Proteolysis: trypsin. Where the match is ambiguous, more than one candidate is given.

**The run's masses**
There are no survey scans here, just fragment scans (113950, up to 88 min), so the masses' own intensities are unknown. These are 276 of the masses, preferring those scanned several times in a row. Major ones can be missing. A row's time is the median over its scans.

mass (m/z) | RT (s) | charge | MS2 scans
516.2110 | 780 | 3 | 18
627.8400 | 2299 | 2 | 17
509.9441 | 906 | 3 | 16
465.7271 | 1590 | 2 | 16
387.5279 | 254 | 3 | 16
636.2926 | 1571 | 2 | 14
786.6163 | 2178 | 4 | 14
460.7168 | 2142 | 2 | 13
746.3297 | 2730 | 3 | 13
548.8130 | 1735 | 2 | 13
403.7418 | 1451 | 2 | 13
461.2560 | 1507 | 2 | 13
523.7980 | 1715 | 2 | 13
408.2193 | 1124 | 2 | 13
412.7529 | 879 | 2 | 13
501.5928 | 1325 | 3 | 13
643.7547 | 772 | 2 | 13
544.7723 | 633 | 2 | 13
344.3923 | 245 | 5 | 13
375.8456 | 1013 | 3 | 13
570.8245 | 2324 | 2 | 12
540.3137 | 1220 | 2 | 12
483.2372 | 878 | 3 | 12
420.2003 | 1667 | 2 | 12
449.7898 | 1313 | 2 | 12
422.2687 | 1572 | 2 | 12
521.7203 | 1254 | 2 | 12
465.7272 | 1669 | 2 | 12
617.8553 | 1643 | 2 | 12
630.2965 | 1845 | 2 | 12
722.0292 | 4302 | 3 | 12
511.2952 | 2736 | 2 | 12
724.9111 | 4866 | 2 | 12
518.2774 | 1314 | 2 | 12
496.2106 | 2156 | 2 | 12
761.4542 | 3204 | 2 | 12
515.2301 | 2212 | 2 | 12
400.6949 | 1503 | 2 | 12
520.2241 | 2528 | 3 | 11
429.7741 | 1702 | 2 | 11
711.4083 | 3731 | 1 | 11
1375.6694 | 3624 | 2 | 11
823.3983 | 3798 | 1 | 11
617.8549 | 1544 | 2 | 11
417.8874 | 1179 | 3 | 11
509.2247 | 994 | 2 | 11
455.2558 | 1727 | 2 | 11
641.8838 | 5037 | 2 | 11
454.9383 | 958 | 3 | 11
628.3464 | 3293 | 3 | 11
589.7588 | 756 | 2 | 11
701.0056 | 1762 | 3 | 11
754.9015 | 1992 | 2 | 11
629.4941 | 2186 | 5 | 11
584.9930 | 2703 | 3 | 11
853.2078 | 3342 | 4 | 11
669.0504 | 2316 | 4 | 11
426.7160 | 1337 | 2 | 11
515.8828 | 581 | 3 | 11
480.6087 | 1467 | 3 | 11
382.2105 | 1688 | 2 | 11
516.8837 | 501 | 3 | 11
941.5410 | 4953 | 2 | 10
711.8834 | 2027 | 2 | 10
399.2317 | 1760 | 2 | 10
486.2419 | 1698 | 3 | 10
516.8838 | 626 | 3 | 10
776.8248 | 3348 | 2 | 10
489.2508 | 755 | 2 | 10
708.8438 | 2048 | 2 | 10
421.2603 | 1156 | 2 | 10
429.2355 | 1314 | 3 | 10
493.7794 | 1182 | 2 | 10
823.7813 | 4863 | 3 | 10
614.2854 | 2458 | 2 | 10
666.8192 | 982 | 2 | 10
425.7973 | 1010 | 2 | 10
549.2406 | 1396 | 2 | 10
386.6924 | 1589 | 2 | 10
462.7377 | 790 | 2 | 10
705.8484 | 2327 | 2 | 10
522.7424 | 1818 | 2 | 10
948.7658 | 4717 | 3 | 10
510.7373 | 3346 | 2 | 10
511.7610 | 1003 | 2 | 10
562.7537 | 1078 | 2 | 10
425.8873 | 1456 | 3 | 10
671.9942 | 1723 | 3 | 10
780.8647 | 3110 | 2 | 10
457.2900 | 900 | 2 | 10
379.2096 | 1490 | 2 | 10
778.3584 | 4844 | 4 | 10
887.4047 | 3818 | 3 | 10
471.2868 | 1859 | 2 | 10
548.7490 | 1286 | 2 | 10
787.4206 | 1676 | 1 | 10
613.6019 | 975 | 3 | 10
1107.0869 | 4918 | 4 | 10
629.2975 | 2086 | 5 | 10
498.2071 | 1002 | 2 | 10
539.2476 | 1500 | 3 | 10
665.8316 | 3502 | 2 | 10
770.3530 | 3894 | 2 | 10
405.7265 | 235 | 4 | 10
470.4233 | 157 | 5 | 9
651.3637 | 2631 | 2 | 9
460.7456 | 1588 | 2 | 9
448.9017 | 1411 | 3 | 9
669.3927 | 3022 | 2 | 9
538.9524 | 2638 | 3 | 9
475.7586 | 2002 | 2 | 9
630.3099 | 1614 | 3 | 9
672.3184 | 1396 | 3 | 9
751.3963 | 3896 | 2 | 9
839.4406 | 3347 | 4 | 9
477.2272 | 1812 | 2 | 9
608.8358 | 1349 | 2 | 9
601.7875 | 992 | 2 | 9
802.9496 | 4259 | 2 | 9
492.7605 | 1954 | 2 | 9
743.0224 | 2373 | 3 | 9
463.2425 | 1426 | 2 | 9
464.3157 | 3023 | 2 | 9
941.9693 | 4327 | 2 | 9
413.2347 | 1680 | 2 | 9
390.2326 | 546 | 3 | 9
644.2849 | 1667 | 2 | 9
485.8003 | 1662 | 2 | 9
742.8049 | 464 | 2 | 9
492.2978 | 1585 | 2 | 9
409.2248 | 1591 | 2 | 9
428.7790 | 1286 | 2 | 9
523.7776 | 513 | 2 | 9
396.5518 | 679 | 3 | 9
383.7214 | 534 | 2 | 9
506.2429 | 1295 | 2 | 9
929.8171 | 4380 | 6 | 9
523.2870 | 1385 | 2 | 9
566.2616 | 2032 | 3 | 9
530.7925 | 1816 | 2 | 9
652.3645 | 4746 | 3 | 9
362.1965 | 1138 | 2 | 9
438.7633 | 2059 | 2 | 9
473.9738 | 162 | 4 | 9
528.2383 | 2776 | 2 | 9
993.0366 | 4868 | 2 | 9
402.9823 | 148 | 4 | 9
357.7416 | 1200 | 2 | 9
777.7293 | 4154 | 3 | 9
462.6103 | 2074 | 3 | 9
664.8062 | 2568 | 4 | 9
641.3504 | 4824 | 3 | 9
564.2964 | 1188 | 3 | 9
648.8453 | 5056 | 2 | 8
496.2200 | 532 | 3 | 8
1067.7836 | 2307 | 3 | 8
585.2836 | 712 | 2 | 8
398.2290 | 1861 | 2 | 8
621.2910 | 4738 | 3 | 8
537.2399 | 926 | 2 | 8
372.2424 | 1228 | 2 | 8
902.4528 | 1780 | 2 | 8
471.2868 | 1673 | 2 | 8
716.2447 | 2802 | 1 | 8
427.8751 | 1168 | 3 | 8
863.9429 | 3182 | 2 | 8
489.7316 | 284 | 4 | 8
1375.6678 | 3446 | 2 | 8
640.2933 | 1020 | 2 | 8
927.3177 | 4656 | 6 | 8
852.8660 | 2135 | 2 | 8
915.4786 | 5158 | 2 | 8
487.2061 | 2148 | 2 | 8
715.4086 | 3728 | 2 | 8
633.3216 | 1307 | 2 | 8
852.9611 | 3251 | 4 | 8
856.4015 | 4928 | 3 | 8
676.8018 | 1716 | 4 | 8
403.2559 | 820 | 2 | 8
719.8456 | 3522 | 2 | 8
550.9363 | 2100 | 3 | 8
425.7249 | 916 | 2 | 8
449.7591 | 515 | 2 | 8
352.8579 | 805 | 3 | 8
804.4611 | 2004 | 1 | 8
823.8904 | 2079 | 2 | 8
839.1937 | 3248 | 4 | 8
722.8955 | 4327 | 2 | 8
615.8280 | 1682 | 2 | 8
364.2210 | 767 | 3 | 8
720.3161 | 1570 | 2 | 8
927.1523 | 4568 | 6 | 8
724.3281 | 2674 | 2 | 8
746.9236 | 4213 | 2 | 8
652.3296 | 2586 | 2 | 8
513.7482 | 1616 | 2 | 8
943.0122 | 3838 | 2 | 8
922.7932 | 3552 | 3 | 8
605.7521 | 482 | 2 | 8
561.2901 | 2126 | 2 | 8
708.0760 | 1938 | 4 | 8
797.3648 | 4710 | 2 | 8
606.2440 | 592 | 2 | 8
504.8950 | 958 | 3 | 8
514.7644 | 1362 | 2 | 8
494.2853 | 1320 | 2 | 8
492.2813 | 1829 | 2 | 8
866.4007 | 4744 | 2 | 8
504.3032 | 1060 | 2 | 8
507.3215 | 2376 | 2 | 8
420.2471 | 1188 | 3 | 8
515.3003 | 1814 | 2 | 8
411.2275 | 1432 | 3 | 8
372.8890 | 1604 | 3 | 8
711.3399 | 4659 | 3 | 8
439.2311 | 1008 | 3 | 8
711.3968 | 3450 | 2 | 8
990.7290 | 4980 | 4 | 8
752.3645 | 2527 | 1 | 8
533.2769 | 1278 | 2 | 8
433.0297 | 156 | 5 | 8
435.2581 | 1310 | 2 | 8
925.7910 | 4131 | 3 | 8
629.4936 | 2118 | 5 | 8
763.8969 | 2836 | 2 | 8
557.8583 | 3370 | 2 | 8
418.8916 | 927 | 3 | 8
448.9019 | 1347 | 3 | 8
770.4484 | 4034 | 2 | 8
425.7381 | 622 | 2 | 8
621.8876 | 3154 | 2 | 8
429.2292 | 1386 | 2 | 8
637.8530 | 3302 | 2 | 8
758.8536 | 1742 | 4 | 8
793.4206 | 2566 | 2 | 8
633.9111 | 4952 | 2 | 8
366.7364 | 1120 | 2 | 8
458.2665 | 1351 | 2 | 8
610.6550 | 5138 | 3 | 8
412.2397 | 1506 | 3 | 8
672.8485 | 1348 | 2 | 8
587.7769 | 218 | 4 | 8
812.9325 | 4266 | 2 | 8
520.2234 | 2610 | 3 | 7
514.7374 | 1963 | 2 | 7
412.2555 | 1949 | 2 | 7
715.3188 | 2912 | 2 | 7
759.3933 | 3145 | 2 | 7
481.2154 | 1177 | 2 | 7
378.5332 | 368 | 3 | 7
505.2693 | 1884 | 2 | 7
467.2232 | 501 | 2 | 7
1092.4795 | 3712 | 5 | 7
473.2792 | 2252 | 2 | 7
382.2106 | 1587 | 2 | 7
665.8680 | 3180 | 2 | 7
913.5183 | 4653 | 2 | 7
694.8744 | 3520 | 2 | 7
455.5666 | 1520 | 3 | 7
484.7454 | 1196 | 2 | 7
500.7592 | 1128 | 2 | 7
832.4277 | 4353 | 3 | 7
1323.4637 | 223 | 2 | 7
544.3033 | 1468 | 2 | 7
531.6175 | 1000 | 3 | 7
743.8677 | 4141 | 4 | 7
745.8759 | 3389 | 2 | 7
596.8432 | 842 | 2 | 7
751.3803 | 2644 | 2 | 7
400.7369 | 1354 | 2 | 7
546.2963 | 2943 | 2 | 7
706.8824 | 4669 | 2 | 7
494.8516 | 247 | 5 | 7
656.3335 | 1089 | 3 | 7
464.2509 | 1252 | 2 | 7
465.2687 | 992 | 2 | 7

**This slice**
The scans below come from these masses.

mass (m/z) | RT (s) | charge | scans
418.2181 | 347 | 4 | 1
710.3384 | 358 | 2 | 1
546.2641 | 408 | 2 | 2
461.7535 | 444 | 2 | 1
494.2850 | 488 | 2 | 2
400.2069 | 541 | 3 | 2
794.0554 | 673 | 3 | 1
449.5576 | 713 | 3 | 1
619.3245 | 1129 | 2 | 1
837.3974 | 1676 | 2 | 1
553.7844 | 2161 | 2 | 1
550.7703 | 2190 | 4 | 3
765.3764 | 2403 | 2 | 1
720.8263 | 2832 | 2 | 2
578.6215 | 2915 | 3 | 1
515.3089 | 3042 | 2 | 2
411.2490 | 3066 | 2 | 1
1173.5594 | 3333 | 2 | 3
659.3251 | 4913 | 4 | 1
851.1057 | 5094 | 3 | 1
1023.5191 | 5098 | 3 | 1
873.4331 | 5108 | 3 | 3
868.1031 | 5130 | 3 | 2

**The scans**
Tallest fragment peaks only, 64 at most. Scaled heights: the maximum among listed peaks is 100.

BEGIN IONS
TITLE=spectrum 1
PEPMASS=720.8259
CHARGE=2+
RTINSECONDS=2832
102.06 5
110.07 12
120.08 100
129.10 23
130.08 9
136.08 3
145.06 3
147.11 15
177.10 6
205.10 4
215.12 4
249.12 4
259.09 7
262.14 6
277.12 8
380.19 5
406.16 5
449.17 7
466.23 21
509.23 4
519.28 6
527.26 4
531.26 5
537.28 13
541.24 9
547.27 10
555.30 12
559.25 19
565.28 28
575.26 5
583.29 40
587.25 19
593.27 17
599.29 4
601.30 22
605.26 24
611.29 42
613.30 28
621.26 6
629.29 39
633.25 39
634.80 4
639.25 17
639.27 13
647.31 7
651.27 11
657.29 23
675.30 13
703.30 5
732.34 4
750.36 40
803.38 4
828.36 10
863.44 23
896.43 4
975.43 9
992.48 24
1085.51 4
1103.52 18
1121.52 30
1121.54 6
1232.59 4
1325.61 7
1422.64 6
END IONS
Best hit: DGFEEIHFFGDK
Confidence: high
Fragment annotation: 102.06 (imm(E)), 110.07 (imm(H)), 120.08 (imm(F)), 129.10 (y(1)-H2O), 145.06 (a(2)), 147.11 (y(1)), 262.14 (y(2)), 380.19 (internal EIH), 406.16 (internal FEE), 449.17 (b(4)), 466.23 (y(4)), 613.30 (y(5)), 634.80 (y(10) 2+), 732.34 (y(6)-H2O), 750.36 (y(6)), 828.36 (b(7)), 863.44 (y(7)), 975.43 (b(8)), 992.48 (y(8)), 1103.52 (y(9)-H2O), 1121.52 (y(9)), 1325.61 (y(11))

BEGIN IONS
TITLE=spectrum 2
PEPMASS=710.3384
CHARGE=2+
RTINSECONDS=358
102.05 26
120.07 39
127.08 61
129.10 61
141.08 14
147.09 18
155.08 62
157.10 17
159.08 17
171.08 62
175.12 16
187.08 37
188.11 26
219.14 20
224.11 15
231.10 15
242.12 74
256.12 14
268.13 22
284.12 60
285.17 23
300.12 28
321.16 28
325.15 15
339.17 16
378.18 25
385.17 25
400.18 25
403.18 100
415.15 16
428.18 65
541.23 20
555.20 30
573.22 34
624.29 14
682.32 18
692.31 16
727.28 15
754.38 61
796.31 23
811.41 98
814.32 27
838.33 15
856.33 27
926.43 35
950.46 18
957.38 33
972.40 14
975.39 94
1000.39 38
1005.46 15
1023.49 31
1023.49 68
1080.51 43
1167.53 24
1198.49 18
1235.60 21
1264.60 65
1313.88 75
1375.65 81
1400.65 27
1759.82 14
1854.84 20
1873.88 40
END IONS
Best hit: no confident match

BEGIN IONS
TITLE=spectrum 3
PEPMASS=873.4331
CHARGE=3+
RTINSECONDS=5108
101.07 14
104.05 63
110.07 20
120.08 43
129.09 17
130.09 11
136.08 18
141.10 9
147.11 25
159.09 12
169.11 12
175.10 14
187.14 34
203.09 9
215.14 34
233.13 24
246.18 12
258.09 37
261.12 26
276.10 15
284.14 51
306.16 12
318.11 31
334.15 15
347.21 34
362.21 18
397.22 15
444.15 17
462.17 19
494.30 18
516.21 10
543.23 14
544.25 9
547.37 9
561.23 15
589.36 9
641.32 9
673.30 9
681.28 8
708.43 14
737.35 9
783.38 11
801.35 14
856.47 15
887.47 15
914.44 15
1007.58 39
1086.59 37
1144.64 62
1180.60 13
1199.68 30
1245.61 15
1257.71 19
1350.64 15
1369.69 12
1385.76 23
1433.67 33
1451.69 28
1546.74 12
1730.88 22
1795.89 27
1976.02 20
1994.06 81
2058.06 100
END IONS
Best hit: GSMADVPADLM(ox)EQIHGLETLFTVK
Confidence: fairly high
Fragment annotation: 101.07 (imm(Q)), 104.05 (imm(M)), 110.07 (imm(H)), 120.08 (imm(F)), 130.09 (y(1)-NH3), 147.11 (y(1)), 246.18 (y(2)), 258.09 (b(3)-H2O), 276.10 (b(3)), 318.11 (internal MAD), 362.21 (internal TLF), 444.15 (b(5)-H2O), 462.17 (b(5)), 494.30 (y(4)), 561.23 (b(6)), 589.36 (y(5)-H2O), 708.43 (y(6)), 1007.58 (y(9)), 1144.64 (y(10)), 1257.71 (y(11)), 1994.06 (y(18)-CH4SO), 2058.06 (y(18))

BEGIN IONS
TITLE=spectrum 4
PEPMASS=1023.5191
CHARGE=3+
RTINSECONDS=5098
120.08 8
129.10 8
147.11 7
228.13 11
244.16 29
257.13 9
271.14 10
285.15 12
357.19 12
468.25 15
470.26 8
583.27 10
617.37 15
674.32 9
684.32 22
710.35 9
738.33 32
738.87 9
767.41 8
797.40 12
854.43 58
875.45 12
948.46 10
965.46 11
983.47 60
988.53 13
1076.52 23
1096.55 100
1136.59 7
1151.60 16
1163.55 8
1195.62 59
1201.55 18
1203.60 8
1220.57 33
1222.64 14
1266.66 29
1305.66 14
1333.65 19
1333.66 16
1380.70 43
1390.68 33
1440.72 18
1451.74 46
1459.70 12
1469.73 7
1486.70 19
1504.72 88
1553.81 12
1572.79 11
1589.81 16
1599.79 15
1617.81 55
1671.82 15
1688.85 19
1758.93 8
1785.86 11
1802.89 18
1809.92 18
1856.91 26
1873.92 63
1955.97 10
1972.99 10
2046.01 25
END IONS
Best hit: M(ox)PENLHPLQSGIGNIANAVIEGLTDSSFK
Confidence: high
Fragment annotation: 120.08 (imm(F)), 147.11 (y(1)), 468.25 (y(4)), 583.27 (y(5)), 674.32 (b(6)-CH4SO), 684.32 (y(6)), 738.33 (b(6)), 797.40 (y(7)), 854.43 (y(8)), 948.46 (b(8)), 965.46 (y(9)-H2O), 983.47 (y(9)), 1076.52 (b(9)), 1096.55 (y(10)), 1163.55 (b(10)), 1195.62 (y(11)), 1220.57 (b(11)), 1266.66 (y(12)), 1305.66 (a(12)), 1333.66 (b(12)), 1380.70 (y(13)), 1390.68 (b(13)), 1440.72 (b(14)-CH4SO), 1451.74 (y(14)), 1486.70 (b(14)-H2O), 1504.72 (b(14)), 1553.81 (b(15)-CH4SO), 1589.81 (a(15)), 1599.79 (b(15)-H2O), 1617.81 (b(15)), 1671.82 (b(16)-NH3), 1688.85 (b(16)), 1785.86 (b(17)-NH3), 1802.89 (b(17)), 1809.92 (b(18)-CH4SO), 1856.91 (b(18)-NH3), 1873.92 (b(18)), 1955.97 (b(19)-NH3), 1972.99 (b(19))

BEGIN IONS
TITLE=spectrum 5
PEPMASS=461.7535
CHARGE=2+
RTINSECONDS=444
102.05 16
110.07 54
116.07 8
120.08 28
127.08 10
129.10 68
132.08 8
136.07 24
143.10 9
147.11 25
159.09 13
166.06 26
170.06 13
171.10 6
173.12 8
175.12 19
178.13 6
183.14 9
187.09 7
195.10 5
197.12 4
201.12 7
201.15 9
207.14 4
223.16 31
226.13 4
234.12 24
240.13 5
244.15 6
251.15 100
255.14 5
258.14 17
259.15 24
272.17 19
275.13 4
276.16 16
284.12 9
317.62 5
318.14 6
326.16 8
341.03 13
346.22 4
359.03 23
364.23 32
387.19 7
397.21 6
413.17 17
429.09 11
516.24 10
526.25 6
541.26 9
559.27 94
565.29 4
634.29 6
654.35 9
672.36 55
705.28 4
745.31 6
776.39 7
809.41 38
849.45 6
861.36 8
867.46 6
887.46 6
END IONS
Best hit: LHLPGEEK
Confidence: high
Fragment annotation: 102.05 (imm(E)), 110.07 (imm(H)), 147.11 (y(1)), 223.16 (a(2)), 251.15 (b(2)), 258.14 (y(2)-H2O), 276.16 (y(2)), 284.12 (internal PGE), 346.22 (b(3)-H2O), 364.23 (b(3)), 387.19 (y(3)-H2O), 397.21 (internal LPGE), 413.17 (internal PGEE), 541.26 (y(5)-H2O), 559.27 (y(5)), 654.35 (y(6)-H2O), 672.36 (y(6)), 776.39 (b(7)), 809.41 (y(7))

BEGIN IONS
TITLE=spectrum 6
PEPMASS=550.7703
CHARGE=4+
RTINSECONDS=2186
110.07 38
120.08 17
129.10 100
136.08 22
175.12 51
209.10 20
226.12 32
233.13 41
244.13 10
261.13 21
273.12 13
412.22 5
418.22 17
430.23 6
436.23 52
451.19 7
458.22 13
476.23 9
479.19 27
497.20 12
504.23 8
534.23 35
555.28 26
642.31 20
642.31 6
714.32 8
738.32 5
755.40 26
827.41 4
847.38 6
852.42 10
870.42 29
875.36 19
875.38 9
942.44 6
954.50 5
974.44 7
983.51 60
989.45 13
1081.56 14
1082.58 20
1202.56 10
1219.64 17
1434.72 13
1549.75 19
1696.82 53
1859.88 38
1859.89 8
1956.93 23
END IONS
Best hit: DKPYFDSQHVIDISHGWR
Confidence: high
Fragment annotation: 110.07 (imm(H)), 120.08 (imm(F)), 136.08 (imm(Y)), 175.12 (y(1)), 226.12 (b(2)-H2O), 244.13 (b(2)), 418.22 (y(3)), 555.28 (y(4)), 642.31 (y(5)), 755.40 (y(6)), 870.42 (y(7)), 983.51 (y(8)), 1082.58 (y(9)), 1219.64 (y(10)), 1434.72 (y(12)), 1549.75 (y(13)), 1696.82 (y(14)), 1859.88 (y(15)), 1956.93 (y(16))

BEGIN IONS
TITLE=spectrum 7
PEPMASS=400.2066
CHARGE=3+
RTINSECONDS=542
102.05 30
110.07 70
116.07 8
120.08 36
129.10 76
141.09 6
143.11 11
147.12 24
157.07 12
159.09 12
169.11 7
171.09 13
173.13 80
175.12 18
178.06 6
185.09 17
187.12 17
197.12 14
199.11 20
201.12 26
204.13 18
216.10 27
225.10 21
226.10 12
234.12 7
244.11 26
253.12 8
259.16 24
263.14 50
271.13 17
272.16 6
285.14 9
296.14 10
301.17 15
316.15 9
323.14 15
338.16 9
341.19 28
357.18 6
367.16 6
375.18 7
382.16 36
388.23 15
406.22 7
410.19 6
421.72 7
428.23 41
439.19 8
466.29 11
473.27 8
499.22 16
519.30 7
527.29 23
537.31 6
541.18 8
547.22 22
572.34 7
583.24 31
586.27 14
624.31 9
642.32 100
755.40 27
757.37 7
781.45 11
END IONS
Best hit: NELSIDVSHGK
Confidence: high
Fragment annotation: 102.05 (imm(E)), 110.07 (imm(H)), 147.12 (y(1)), 204.13 (y(2)), 216.10 (a(2)), 316.15 (internal SID), 341.19 (y(3)), 357.18 (b(3)), 421.72 (y(8) 2+), 428.23 (y(4)), 439.19 (internal DVSH), 527.29 (y(5)), 624.31 (y(6)-H2O), 642.32 (y(6)), 755.40 (y(7))

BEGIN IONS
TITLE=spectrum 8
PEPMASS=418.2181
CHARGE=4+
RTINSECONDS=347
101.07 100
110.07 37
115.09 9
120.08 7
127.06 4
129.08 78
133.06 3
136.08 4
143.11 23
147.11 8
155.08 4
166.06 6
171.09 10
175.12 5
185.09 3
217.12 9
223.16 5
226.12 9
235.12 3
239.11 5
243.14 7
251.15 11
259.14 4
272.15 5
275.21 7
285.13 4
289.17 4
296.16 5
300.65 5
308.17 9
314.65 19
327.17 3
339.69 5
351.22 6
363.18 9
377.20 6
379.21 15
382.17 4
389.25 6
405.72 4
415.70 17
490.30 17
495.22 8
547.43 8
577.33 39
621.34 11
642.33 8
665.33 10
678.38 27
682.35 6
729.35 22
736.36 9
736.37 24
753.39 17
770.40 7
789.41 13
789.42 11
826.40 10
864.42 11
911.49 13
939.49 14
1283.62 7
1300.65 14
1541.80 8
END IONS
Best hit: GAAGIHIEDQTSTNKK
Confidence: high
Fragment annotation: 101.07 (a(2)), 110.07 (imm(H)), 147.11 (y(1)), 239.11 (b(4)-H2O), 275.21 (y(2)), 289.17 (y(5) 2+), 308.17 (internal GIH), 339.69 (y(6) 2+), 379.21 (internal AGIH), 389.25 (y(3)), 490.30 (y(4)), 495.22 (internal HIED), 577.33 (y(5)), 678.38 (y(6)), 789.41 (y(7)-NH3), 864.42 (b(9)), 1283.62 (y(11)-NH3), 1300.65 (y(11)), 1541.80 (y(14))

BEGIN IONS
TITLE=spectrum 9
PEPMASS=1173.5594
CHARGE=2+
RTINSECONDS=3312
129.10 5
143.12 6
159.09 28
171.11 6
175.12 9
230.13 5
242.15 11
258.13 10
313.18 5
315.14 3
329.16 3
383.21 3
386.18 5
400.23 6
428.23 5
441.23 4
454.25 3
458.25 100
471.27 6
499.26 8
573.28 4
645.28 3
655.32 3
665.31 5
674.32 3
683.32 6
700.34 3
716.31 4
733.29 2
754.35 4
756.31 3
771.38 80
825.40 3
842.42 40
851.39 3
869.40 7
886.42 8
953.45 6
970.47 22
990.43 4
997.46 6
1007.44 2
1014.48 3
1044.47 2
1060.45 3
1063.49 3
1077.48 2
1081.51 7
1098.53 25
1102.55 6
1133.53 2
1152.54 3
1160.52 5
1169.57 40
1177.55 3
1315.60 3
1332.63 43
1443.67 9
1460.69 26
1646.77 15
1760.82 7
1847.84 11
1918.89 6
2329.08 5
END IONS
Best hit: GIAWASNWQYAQQAPTDPWR
Confidence: high
Fragment annotation: 143.12 (a(2)), 159.09 (imm(W)), 171.11 (b(2)), 175.12 (y(1)), 230.13 (internal AW-CO), 242.15 (b(3)), 258.13 (internal AW), 315.14 (internal WQ), 329.16 (internal AWA), 400.23 (a(4)), 428.23 (b(4)), 458.25 (y(3)), 471.27 (a(5)), 499.26 (b(5)), 573.28 (y(4)), 674.32 (y(5)), 683.32 (b(7)-NH3), 700.34 (b(7)), 754.35 (y(6)-NH3), 771.38 (y(6)), 842.42 (y(7)), 869.40 (b(8)-NH3), 886.42 (b(8)), 953.45 (y(8)-NH3), 970.47 (y(8)), 997.46 (b(9)-NH3), 1014.48 (b(9)), 1044.47 (y(17)-NH3 2+), 1081.51 (y(9)-NH3), 1098.53 (y(9)), 1152.54 (y(10)-NH3), 1160.52 (b(10)-NH3), 1169.57 (y(10)), 1177.55 (b(10)), 1315.60 (y(11)-NH3), 1332.63 (y(11)), 1443.67 (y(12)-NH3), 1460.69 (y(12)), 1646.77 (y(13)), 1760.82 (y(14)), 1847.84 (y(15)), 1918.89 (y(16))

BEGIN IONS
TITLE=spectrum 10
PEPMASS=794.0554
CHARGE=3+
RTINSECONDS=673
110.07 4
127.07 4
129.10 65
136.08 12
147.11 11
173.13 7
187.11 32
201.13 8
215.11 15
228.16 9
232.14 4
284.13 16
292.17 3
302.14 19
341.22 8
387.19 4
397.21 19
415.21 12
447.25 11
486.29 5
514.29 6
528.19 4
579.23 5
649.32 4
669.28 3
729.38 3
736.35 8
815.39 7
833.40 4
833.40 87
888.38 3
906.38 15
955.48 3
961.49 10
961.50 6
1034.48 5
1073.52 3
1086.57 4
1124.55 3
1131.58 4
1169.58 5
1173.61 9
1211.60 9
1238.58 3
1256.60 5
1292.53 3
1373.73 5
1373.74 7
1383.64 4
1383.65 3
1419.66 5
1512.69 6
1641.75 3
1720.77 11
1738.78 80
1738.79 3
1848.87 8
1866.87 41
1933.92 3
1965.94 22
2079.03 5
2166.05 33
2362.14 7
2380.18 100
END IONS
Best hit: DVSIVKPEEGDSYKPSSDGGSVK
Confidence: high
Fragment annotation: 129.10 (y(1)-H2O), 136.08 (imm(Y)), 173.13 (internal SI-CO), 201.13 (internal SI), 284.13 (b(3)-H2O), 292.17 (internal YK), 302.14 (b(3)), 397.21 (b(4)-H2O), 415.21 (b(4)), 447.25 (y(5)), 486.29 (a(5)), 514.29 (b(5)), 528.19 (internal PEEGD), 649.32 (y(7)), 736.35 (y(8)), 815.39 (y(9)-H2O), 833.40 (y(9)), 961.50 (y(10)), 1124.55 (y(11)), 1169.58 (b(11)), 1211.60 (y(12)), 1238.58 (b(12)-H2O), 1256.60 (b(12)), 1383.64 (y(14)), 1419.66 (b(13)), 1512.69 (y(15)), 1641.75 (y(16)), 1720.77 (y(17)-H2O), 1738.78 (y(17)), 1848.87 (y(18)-H2O), 1866.87 (y(18)), 1933.92 (b(18)), 1965.94 (y(19)), 2079.03 (y(20)), 2166.05 (y(21))

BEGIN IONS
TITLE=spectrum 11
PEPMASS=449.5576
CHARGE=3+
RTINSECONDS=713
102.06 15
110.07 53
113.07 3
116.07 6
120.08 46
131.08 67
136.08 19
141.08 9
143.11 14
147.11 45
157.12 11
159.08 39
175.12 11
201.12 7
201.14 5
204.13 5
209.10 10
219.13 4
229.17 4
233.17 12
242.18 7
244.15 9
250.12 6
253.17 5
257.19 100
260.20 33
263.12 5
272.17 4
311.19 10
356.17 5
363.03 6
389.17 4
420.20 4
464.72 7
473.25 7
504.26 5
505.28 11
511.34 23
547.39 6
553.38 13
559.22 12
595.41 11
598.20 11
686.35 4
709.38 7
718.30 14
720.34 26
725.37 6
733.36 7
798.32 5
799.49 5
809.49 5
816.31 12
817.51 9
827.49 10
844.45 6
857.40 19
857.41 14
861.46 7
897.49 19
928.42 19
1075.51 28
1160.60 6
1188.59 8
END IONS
Best hit: SAIFAHSEEDLK
Confidence: high
Fragment annotation: 102.06 (imm(E)), 110.07 (imm(H)), 120.08 (imm(F)), 131.08 (a(2)), 147.11 (y(1)), 159.08 (b(2)), 209.10 (internal AH), 260.20 (y(2)), 272.17 (b(3)), 356.17 (internal FAH), 420.20 (y(7)-H2O 2+), 464.72 (y(8) 2+), 504.26 (y(4)), 720.34 (y(6)), 857.40 (y(7)), 1075.51 (y(9)), 1188.59 (y(10))

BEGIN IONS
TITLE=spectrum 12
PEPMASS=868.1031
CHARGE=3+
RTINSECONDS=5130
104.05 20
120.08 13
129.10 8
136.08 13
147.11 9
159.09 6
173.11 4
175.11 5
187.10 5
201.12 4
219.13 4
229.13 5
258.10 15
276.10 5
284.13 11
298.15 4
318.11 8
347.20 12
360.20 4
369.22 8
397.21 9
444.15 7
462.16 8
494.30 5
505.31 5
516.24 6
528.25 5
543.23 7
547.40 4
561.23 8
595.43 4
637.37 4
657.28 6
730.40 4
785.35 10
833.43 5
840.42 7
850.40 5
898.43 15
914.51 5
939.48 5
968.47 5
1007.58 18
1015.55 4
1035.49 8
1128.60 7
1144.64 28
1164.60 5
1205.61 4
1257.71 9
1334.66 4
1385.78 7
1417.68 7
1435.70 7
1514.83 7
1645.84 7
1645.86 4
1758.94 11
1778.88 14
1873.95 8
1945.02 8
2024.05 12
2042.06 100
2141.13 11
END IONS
Compared with scan 3, this peptide measures about 15.99 Da lighter. Recurring here: that scan's b(3), b(5), b(6), y(1), y(4), y(9), y(10) and y(11). Moved by the same mass: that scan's y(18) to 2042.06.
Best hit: GSMADVPADLMEQIHGLETLFTVK
Confidence: high
Fragment annotation: 104.05 (imm(M)), 120.08 (imm(F)), 147.11 (y(1)), 258.10 (b(3)-H2O), 276.10 (b(3)), 318.11 (internal MAD), 397.21 (internal PADL), 444.15 (b(5)-H2O), 462.16 (b(5)), 494.30 (y(4)), 528.25 (internal PADLM), 543.23 (b(6)-H2O), 561.23 (b(6)), 1007.58 (y(9)), 1128.60 (y(20) 2+), 1144.64 (y(10)), 1257.71 (y(11)), 1385.78 (y(12)), 1514.83 (y(13)), 1645.86 (y(14)), 1758.94 (y(15)), 1873.95 (y(16)), 1945.02 (y(17)), 2024.05 (y(18)-H2O), 2042.06 (y(18)), 2141.13 (y(19))

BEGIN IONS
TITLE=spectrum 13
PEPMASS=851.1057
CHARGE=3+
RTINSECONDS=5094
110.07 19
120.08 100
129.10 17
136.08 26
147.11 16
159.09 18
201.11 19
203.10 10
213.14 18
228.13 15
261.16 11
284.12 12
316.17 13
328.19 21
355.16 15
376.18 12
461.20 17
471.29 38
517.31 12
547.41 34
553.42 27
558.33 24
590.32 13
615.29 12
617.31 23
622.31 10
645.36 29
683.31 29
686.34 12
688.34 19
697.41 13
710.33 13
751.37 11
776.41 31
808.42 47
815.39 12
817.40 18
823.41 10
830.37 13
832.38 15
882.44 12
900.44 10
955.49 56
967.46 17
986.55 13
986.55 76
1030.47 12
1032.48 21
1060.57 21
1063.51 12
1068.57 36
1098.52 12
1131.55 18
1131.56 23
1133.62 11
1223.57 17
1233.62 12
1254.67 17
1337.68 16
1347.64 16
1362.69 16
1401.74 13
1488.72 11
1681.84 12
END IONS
Best hit: IVDIFFPADAVNDFPISVQVSEK as its M+1 isotope
Confidence: medium
Fragment annotation: 120.08 (imm(F)), 147.11 (y(1)), 284.12 (internal PAD), 316.17 (internal FPA), 328.19 (b(3)), 355.16 (internal PADA), 590.32 (y(5)), 776.41 (y(7)), 986.55 (y(9)), 1133.62 (y(10)), 1362.69 (y(12))

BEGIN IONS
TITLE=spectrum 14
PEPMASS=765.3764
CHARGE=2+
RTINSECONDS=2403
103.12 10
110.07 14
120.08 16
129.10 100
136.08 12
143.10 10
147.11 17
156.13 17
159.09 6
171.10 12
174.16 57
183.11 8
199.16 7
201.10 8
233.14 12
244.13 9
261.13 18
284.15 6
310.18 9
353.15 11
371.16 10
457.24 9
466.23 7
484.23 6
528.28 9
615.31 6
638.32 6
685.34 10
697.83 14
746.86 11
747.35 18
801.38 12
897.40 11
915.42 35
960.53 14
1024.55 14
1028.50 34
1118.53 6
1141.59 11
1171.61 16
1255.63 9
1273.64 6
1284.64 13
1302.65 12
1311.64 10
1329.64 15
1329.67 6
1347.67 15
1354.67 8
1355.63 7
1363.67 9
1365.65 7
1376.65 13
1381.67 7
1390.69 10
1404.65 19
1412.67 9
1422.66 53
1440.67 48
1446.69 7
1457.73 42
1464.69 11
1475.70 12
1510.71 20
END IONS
Best hit: EASTLLNTGDAFYK
Confidence: high
Fragment annotation: 120.08 (imm(F)), 129.10 (y(1)-H2O), 136.08 (imm(Y)), 310.18 (y(2)), 371.16 (b(4)-H2O), 457.24 (y(3)), 484.23 (b(5)-H2O), 528.28 (y(4)), 801.38 (y(7)), 897.40 (y(8)-H2O), 915.42 (y(8)), 1028.50 (y(9)), 1141.59 (y(10)), 1329.67 (y(12))

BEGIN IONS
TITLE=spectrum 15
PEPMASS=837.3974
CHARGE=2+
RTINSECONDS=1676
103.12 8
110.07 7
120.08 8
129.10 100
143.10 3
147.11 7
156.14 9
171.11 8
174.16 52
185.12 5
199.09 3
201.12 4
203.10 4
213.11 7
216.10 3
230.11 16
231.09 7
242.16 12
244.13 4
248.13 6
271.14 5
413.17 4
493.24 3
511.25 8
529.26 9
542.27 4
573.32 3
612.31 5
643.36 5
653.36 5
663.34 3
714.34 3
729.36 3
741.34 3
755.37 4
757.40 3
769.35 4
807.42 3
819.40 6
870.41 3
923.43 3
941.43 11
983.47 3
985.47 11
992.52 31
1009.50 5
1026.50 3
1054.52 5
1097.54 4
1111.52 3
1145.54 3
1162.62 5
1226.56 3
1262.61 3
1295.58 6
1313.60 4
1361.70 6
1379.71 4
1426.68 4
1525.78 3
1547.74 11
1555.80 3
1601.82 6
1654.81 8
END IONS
Best hit: DDVKAPEGELGDSLQT
Confidence: high
Fragment annotation: 230.11 (y(2)-H2O), 248.13 (y(2)), 511.25 (b(5)-H2O), 529.26 (b(5)), 755.37 (b(7)), 769.35 (b(15)-NH3 2+), 923.43 (b(9)-H2O), 941.43 (b(9)), 1054.52 (b(10)), 1111.52 (b(11)), 1145.54 (y(11)), 1226.56 (b(12)), 1295.58 (b(13)-H2O), 1313.60 (b(13)), 1426.68 (b(14))

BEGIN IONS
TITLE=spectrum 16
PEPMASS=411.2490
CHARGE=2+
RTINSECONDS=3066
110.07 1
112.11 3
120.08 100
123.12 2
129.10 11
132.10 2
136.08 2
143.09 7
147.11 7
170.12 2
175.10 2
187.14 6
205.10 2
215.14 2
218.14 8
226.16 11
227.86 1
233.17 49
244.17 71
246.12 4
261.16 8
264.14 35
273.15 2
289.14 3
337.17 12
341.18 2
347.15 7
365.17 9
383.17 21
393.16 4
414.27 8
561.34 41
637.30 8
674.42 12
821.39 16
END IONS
Best hit: FLFGLPK
Confidence: high
Fragment annotation: 120.08 (imm(F)), 129.10 (y(1)-H2O), 147.11 (y(1)), 205.10 (internal FG), 233.17 (a(2)), 244.17 (y(2)), 261.16 (b(2)), 414.27 (y(4)), 561.34 (y(5)), 674.42 (y(6))

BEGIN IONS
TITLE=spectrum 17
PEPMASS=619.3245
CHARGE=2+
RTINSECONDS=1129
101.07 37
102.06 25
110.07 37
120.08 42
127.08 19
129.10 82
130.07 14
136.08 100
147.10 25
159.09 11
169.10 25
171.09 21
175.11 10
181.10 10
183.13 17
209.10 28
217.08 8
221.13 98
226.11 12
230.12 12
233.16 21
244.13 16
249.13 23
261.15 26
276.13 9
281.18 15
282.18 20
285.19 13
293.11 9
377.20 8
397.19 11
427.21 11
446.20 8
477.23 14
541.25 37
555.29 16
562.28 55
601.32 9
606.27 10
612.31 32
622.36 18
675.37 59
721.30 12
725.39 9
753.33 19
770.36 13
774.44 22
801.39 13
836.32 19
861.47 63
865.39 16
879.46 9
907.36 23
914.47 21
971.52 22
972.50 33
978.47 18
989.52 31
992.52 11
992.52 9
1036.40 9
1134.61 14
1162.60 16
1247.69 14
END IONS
Best hit: TFQSVIGQETK
Confidence: high
Fragment annotation: 101.07 (imm(Q)), 102.06 (imm(E)), 120.08 (imm(F)), 221.13 (a(2)), 249.13 (b(2)), 446.20 (b(4)-H2O), 562.28 (y(5)), 675.37 (y(6)), 774.44 (y(7)), 861.47 (y(8)), 971.52 (y(9)-H2O), 972.50 (y(9)-NH3), 989.52 (y(9))

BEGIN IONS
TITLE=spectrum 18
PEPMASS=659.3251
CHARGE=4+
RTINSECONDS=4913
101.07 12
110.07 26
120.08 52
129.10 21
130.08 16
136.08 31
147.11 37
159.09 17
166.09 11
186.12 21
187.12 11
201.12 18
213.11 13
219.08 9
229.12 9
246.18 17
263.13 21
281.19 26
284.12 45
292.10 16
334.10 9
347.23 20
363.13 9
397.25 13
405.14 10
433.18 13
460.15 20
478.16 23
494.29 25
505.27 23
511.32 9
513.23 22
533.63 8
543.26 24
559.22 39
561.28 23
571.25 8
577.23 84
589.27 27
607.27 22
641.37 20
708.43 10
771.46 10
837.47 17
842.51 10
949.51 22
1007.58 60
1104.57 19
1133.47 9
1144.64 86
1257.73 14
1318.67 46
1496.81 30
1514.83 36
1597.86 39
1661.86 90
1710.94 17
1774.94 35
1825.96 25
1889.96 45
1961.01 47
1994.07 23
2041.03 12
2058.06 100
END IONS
Compared with scan 3, the neutral mass is about 15.99 Da heavier. Recurring here: that scan's y(1), y(2), y(4), y(6), y(9), y(10), y(11) and y(18). Shifted by that mass: that scan's b(3) to 292.10, b(5) to 478.16, b(6) to 577.23.
Best hit: GSM(ox)ADVPADLM(ox)EQIHGLETLFTVK
Confidence: high
Fragment annotation: 101.07 (imm(Q)), 110.07 (imm(H)), 120.08 (imm(F)), 130.08 (y(1)-NH3), 147.11 (y(1)), 201.12 (internal TV), 219.08 (internal M(ox)A), 229.12 (internal DL), 246.18 (y(2)), 284.12 (internal PAD), 292.10 (b(3)), 334.10 (internal M(ox)AD), 347.23 (y(3)), 363.13 (b(4)), 405.14 (internal M(ox)EQ), 433.18 (internal M(ox)ADV), 460.15 (b(5)-H2O), 478.16 (b(5)), 494.29 (y(4)), 513.23 (b(6)-CH4SO), 559.22 (b(6)-H2O), 577.23 (b(6)), 708.43 (y(6)), 837.47 (y(7)), 1007.58 (y(9)), 1144.64 (y(10)), 1257.73 (y(11)), 1496.81 (y(13)-H2O), 1514.83 (y(13)), 1597.86 (y(14)-CH4SO), 1661.86 (y(14)), 1710.94 (y(15)-CH4SO), 1774.94 (y(15)), 1825.96 (y(16)-CH4SO), 1889.96 (y(16)), 1961.01 (y(17)), 1994.07 (y(18)-CH4SO), 2041.03 (y(18)-NH3), 2058.06 (y(18))

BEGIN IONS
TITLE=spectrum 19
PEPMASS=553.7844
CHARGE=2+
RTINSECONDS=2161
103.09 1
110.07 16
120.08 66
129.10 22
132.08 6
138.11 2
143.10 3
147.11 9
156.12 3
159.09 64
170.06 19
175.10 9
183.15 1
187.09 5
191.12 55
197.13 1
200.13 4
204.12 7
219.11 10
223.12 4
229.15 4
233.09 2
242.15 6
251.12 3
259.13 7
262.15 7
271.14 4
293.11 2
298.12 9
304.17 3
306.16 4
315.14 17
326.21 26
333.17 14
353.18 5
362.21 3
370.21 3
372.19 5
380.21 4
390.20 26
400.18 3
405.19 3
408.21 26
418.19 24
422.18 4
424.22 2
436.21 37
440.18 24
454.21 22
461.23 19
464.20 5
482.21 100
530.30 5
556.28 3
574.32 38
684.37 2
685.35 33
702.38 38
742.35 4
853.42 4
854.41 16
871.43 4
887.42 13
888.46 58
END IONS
Best hit: AFWQIQADK
Confidence: high
Fragment annotation: 120.08 (imm(F)), 147.11 (y(1)), 159.09 (imm(W)), 191.12 (a(2)), 219.11 (b(2)), 242.15 (internal QI), 315.14 (internal WQ), 370.21 (internal QIQ), 405.19 (b(3)), 461.23 (y(4)), 574.32 (y(5)), 684.37 (y(6)-H2O), 685.35 (y(6)-NH3), 702.38 (y(6)), 871.43 (y(7)-NH3), 888.46 (y(7))

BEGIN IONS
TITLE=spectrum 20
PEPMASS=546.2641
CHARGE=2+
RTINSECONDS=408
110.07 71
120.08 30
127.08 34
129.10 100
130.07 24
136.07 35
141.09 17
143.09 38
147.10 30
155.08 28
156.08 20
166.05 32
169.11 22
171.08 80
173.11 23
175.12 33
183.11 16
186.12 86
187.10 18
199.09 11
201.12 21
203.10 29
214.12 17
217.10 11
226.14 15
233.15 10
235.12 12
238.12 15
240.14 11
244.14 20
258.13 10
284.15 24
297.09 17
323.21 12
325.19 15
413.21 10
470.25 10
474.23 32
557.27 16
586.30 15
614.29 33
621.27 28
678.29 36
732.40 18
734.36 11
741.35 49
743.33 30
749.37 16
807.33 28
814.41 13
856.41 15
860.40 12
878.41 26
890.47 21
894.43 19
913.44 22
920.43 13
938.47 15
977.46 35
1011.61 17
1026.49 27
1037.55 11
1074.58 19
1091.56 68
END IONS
Best hit: NVEKPVQMM(ox)
Confidence: low
Lower-ranked matches: NVEKPVQM(ox)M, very low
Fragment annotation (top candidate): 166.05 (y(1)), 186.12 (a(2)), 214.12 (b(2)), 297.09 (y(2)), 325.19 (b(6)-H2O 2+), 621.27 (y(5)), 749.37 (y(6)), 814.41 (y(7)-CH4SO), 860.40 (y(7)-H2O), 878.41 (y(7))

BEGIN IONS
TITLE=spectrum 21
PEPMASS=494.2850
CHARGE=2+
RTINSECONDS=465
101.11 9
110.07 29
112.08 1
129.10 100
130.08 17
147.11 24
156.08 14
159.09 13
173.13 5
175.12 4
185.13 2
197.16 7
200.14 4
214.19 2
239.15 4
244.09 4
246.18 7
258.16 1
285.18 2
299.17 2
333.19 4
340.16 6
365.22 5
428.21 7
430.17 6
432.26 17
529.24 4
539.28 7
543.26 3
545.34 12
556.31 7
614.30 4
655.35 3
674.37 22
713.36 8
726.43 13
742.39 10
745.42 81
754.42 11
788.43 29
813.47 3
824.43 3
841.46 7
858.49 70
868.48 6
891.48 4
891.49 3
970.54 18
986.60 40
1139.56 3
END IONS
Best hit: KAINEWVK
Confidence: fairly high
Fragment annotation: 101.11 (a(1)), 129.10 (y(1)-H2O), 147.11 (y(1)), 159.09 (imm(W)), 200.14 (b(2)), 246.18 (y(2)), 299.17 (internal AIN), 428.21 (internal AINE), 430.17 (internal NEW), 432.26 (y(3)), 529.24 (internal NEWV), 539.28 (b(5)-NH3), 556.31 (b(5)), 742.39 (b(6)), 788.43 (y(6)), 824.43 (b(7)-NH3), 841.46 (b(7))

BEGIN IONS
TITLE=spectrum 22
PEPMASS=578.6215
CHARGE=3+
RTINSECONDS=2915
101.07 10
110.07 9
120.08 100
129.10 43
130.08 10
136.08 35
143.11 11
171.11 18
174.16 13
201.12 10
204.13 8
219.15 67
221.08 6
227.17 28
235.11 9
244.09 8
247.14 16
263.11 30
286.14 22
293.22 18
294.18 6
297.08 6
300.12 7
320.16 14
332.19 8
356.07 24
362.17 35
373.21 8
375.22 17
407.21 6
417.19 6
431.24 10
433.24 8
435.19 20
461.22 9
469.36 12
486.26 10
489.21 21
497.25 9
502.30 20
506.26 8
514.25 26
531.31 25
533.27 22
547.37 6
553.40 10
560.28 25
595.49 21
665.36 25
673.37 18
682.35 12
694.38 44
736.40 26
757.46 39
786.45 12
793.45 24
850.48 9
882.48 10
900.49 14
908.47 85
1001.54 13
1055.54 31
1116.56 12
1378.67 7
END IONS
Best hit: LGGQDFDTNLLEHFK
Confidence: high
Fragment annotation: 101.07 (imm(Q)), 110.07 (imm(H)), 120.08 (imm(F)), 171.11 (b(2)), 294.18 (y(2)), 431.24 (y(3)), 560.28 (y(4)), 673.37 (y(5)), 786.45 (y(6)), 882.48 (y(7)-H2O), 900.49 (y(7)), 1001.54 (y(8)), 1116.56 (y(9)), 1378.67 (y(11))

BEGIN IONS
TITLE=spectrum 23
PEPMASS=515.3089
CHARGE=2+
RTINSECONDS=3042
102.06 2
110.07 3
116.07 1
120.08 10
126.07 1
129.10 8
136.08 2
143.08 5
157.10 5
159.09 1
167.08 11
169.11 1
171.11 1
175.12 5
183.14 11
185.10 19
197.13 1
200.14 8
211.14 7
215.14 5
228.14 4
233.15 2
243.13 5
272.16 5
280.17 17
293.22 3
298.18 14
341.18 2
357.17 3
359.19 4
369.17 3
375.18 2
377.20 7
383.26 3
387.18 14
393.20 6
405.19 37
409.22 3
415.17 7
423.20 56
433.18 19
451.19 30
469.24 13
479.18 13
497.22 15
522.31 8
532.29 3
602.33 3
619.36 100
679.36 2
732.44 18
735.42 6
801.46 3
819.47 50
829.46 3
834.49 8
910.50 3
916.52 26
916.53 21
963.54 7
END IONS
Best hit: IPSLPISFR
Confidence: high
Fragment annotation: 120.08 (imm(F)), 175.12 (y(1)), 280.17 (b(3)-H2O), 298.18 (b(3)), 409.22 (y(3)), 602.33 (y(5)-NH3), 619.36 (y(5)), 732.44 (y(6)), 801.46 (y(7)-H2O), 819.47 (y(7)), 916.52 (y(8))

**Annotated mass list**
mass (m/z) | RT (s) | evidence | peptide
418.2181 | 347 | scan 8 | GAAGIHIEDQTSTNKK
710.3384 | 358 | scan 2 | unknown
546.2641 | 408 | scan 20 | NVEKPVQMM(ox) (uncertain)
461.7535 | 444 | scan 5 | LHLPGEEK
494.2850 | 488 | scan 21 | KAINEWVK
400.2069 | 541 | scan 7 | NELSIDVSHGK
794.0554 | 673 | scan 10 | DVSIVKPEEGDSYKPSSDGGSVK
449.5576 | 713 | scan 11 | SAIFAHSEEDLK
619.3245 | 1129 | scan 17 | TFQSVIGQETK
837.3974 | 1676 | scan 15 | DDVKAPEGELGDSLQT
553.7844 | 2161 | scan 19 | AFWQIQADK
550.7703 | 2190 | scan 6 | DKPYFDSQHVIDISHGWR
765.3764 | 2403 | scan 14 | EASTLLNTGDAFYK
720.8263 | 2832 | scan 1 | DGFEEIHFFGDK
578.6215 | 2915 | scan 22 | LGGQDFDTNLLEHFK
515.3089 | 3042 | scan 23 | IPSLPISFR
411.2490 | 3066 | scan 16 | FLFGLPK
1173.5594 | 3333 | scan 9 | GIAWASNWQYAQQAPTDPWR
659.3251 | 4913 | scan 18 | GSM(ox)ADVPADLM(ox)EQIHGLETLFTVK
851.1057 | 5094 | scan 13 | IVDIFFPADAVNDFPISVQVSEK as its M+1 isotope (uncertain)
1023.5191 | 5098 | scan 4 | M(ox)PENLHPLQSGIGNIANAVIEGLTDSSFK
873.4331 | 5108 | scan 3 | GSMADVPADLM(ox)EQIHGLETLFTVK
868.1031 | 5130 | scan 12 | GSMADVPADLMEQIHGLETLFTVK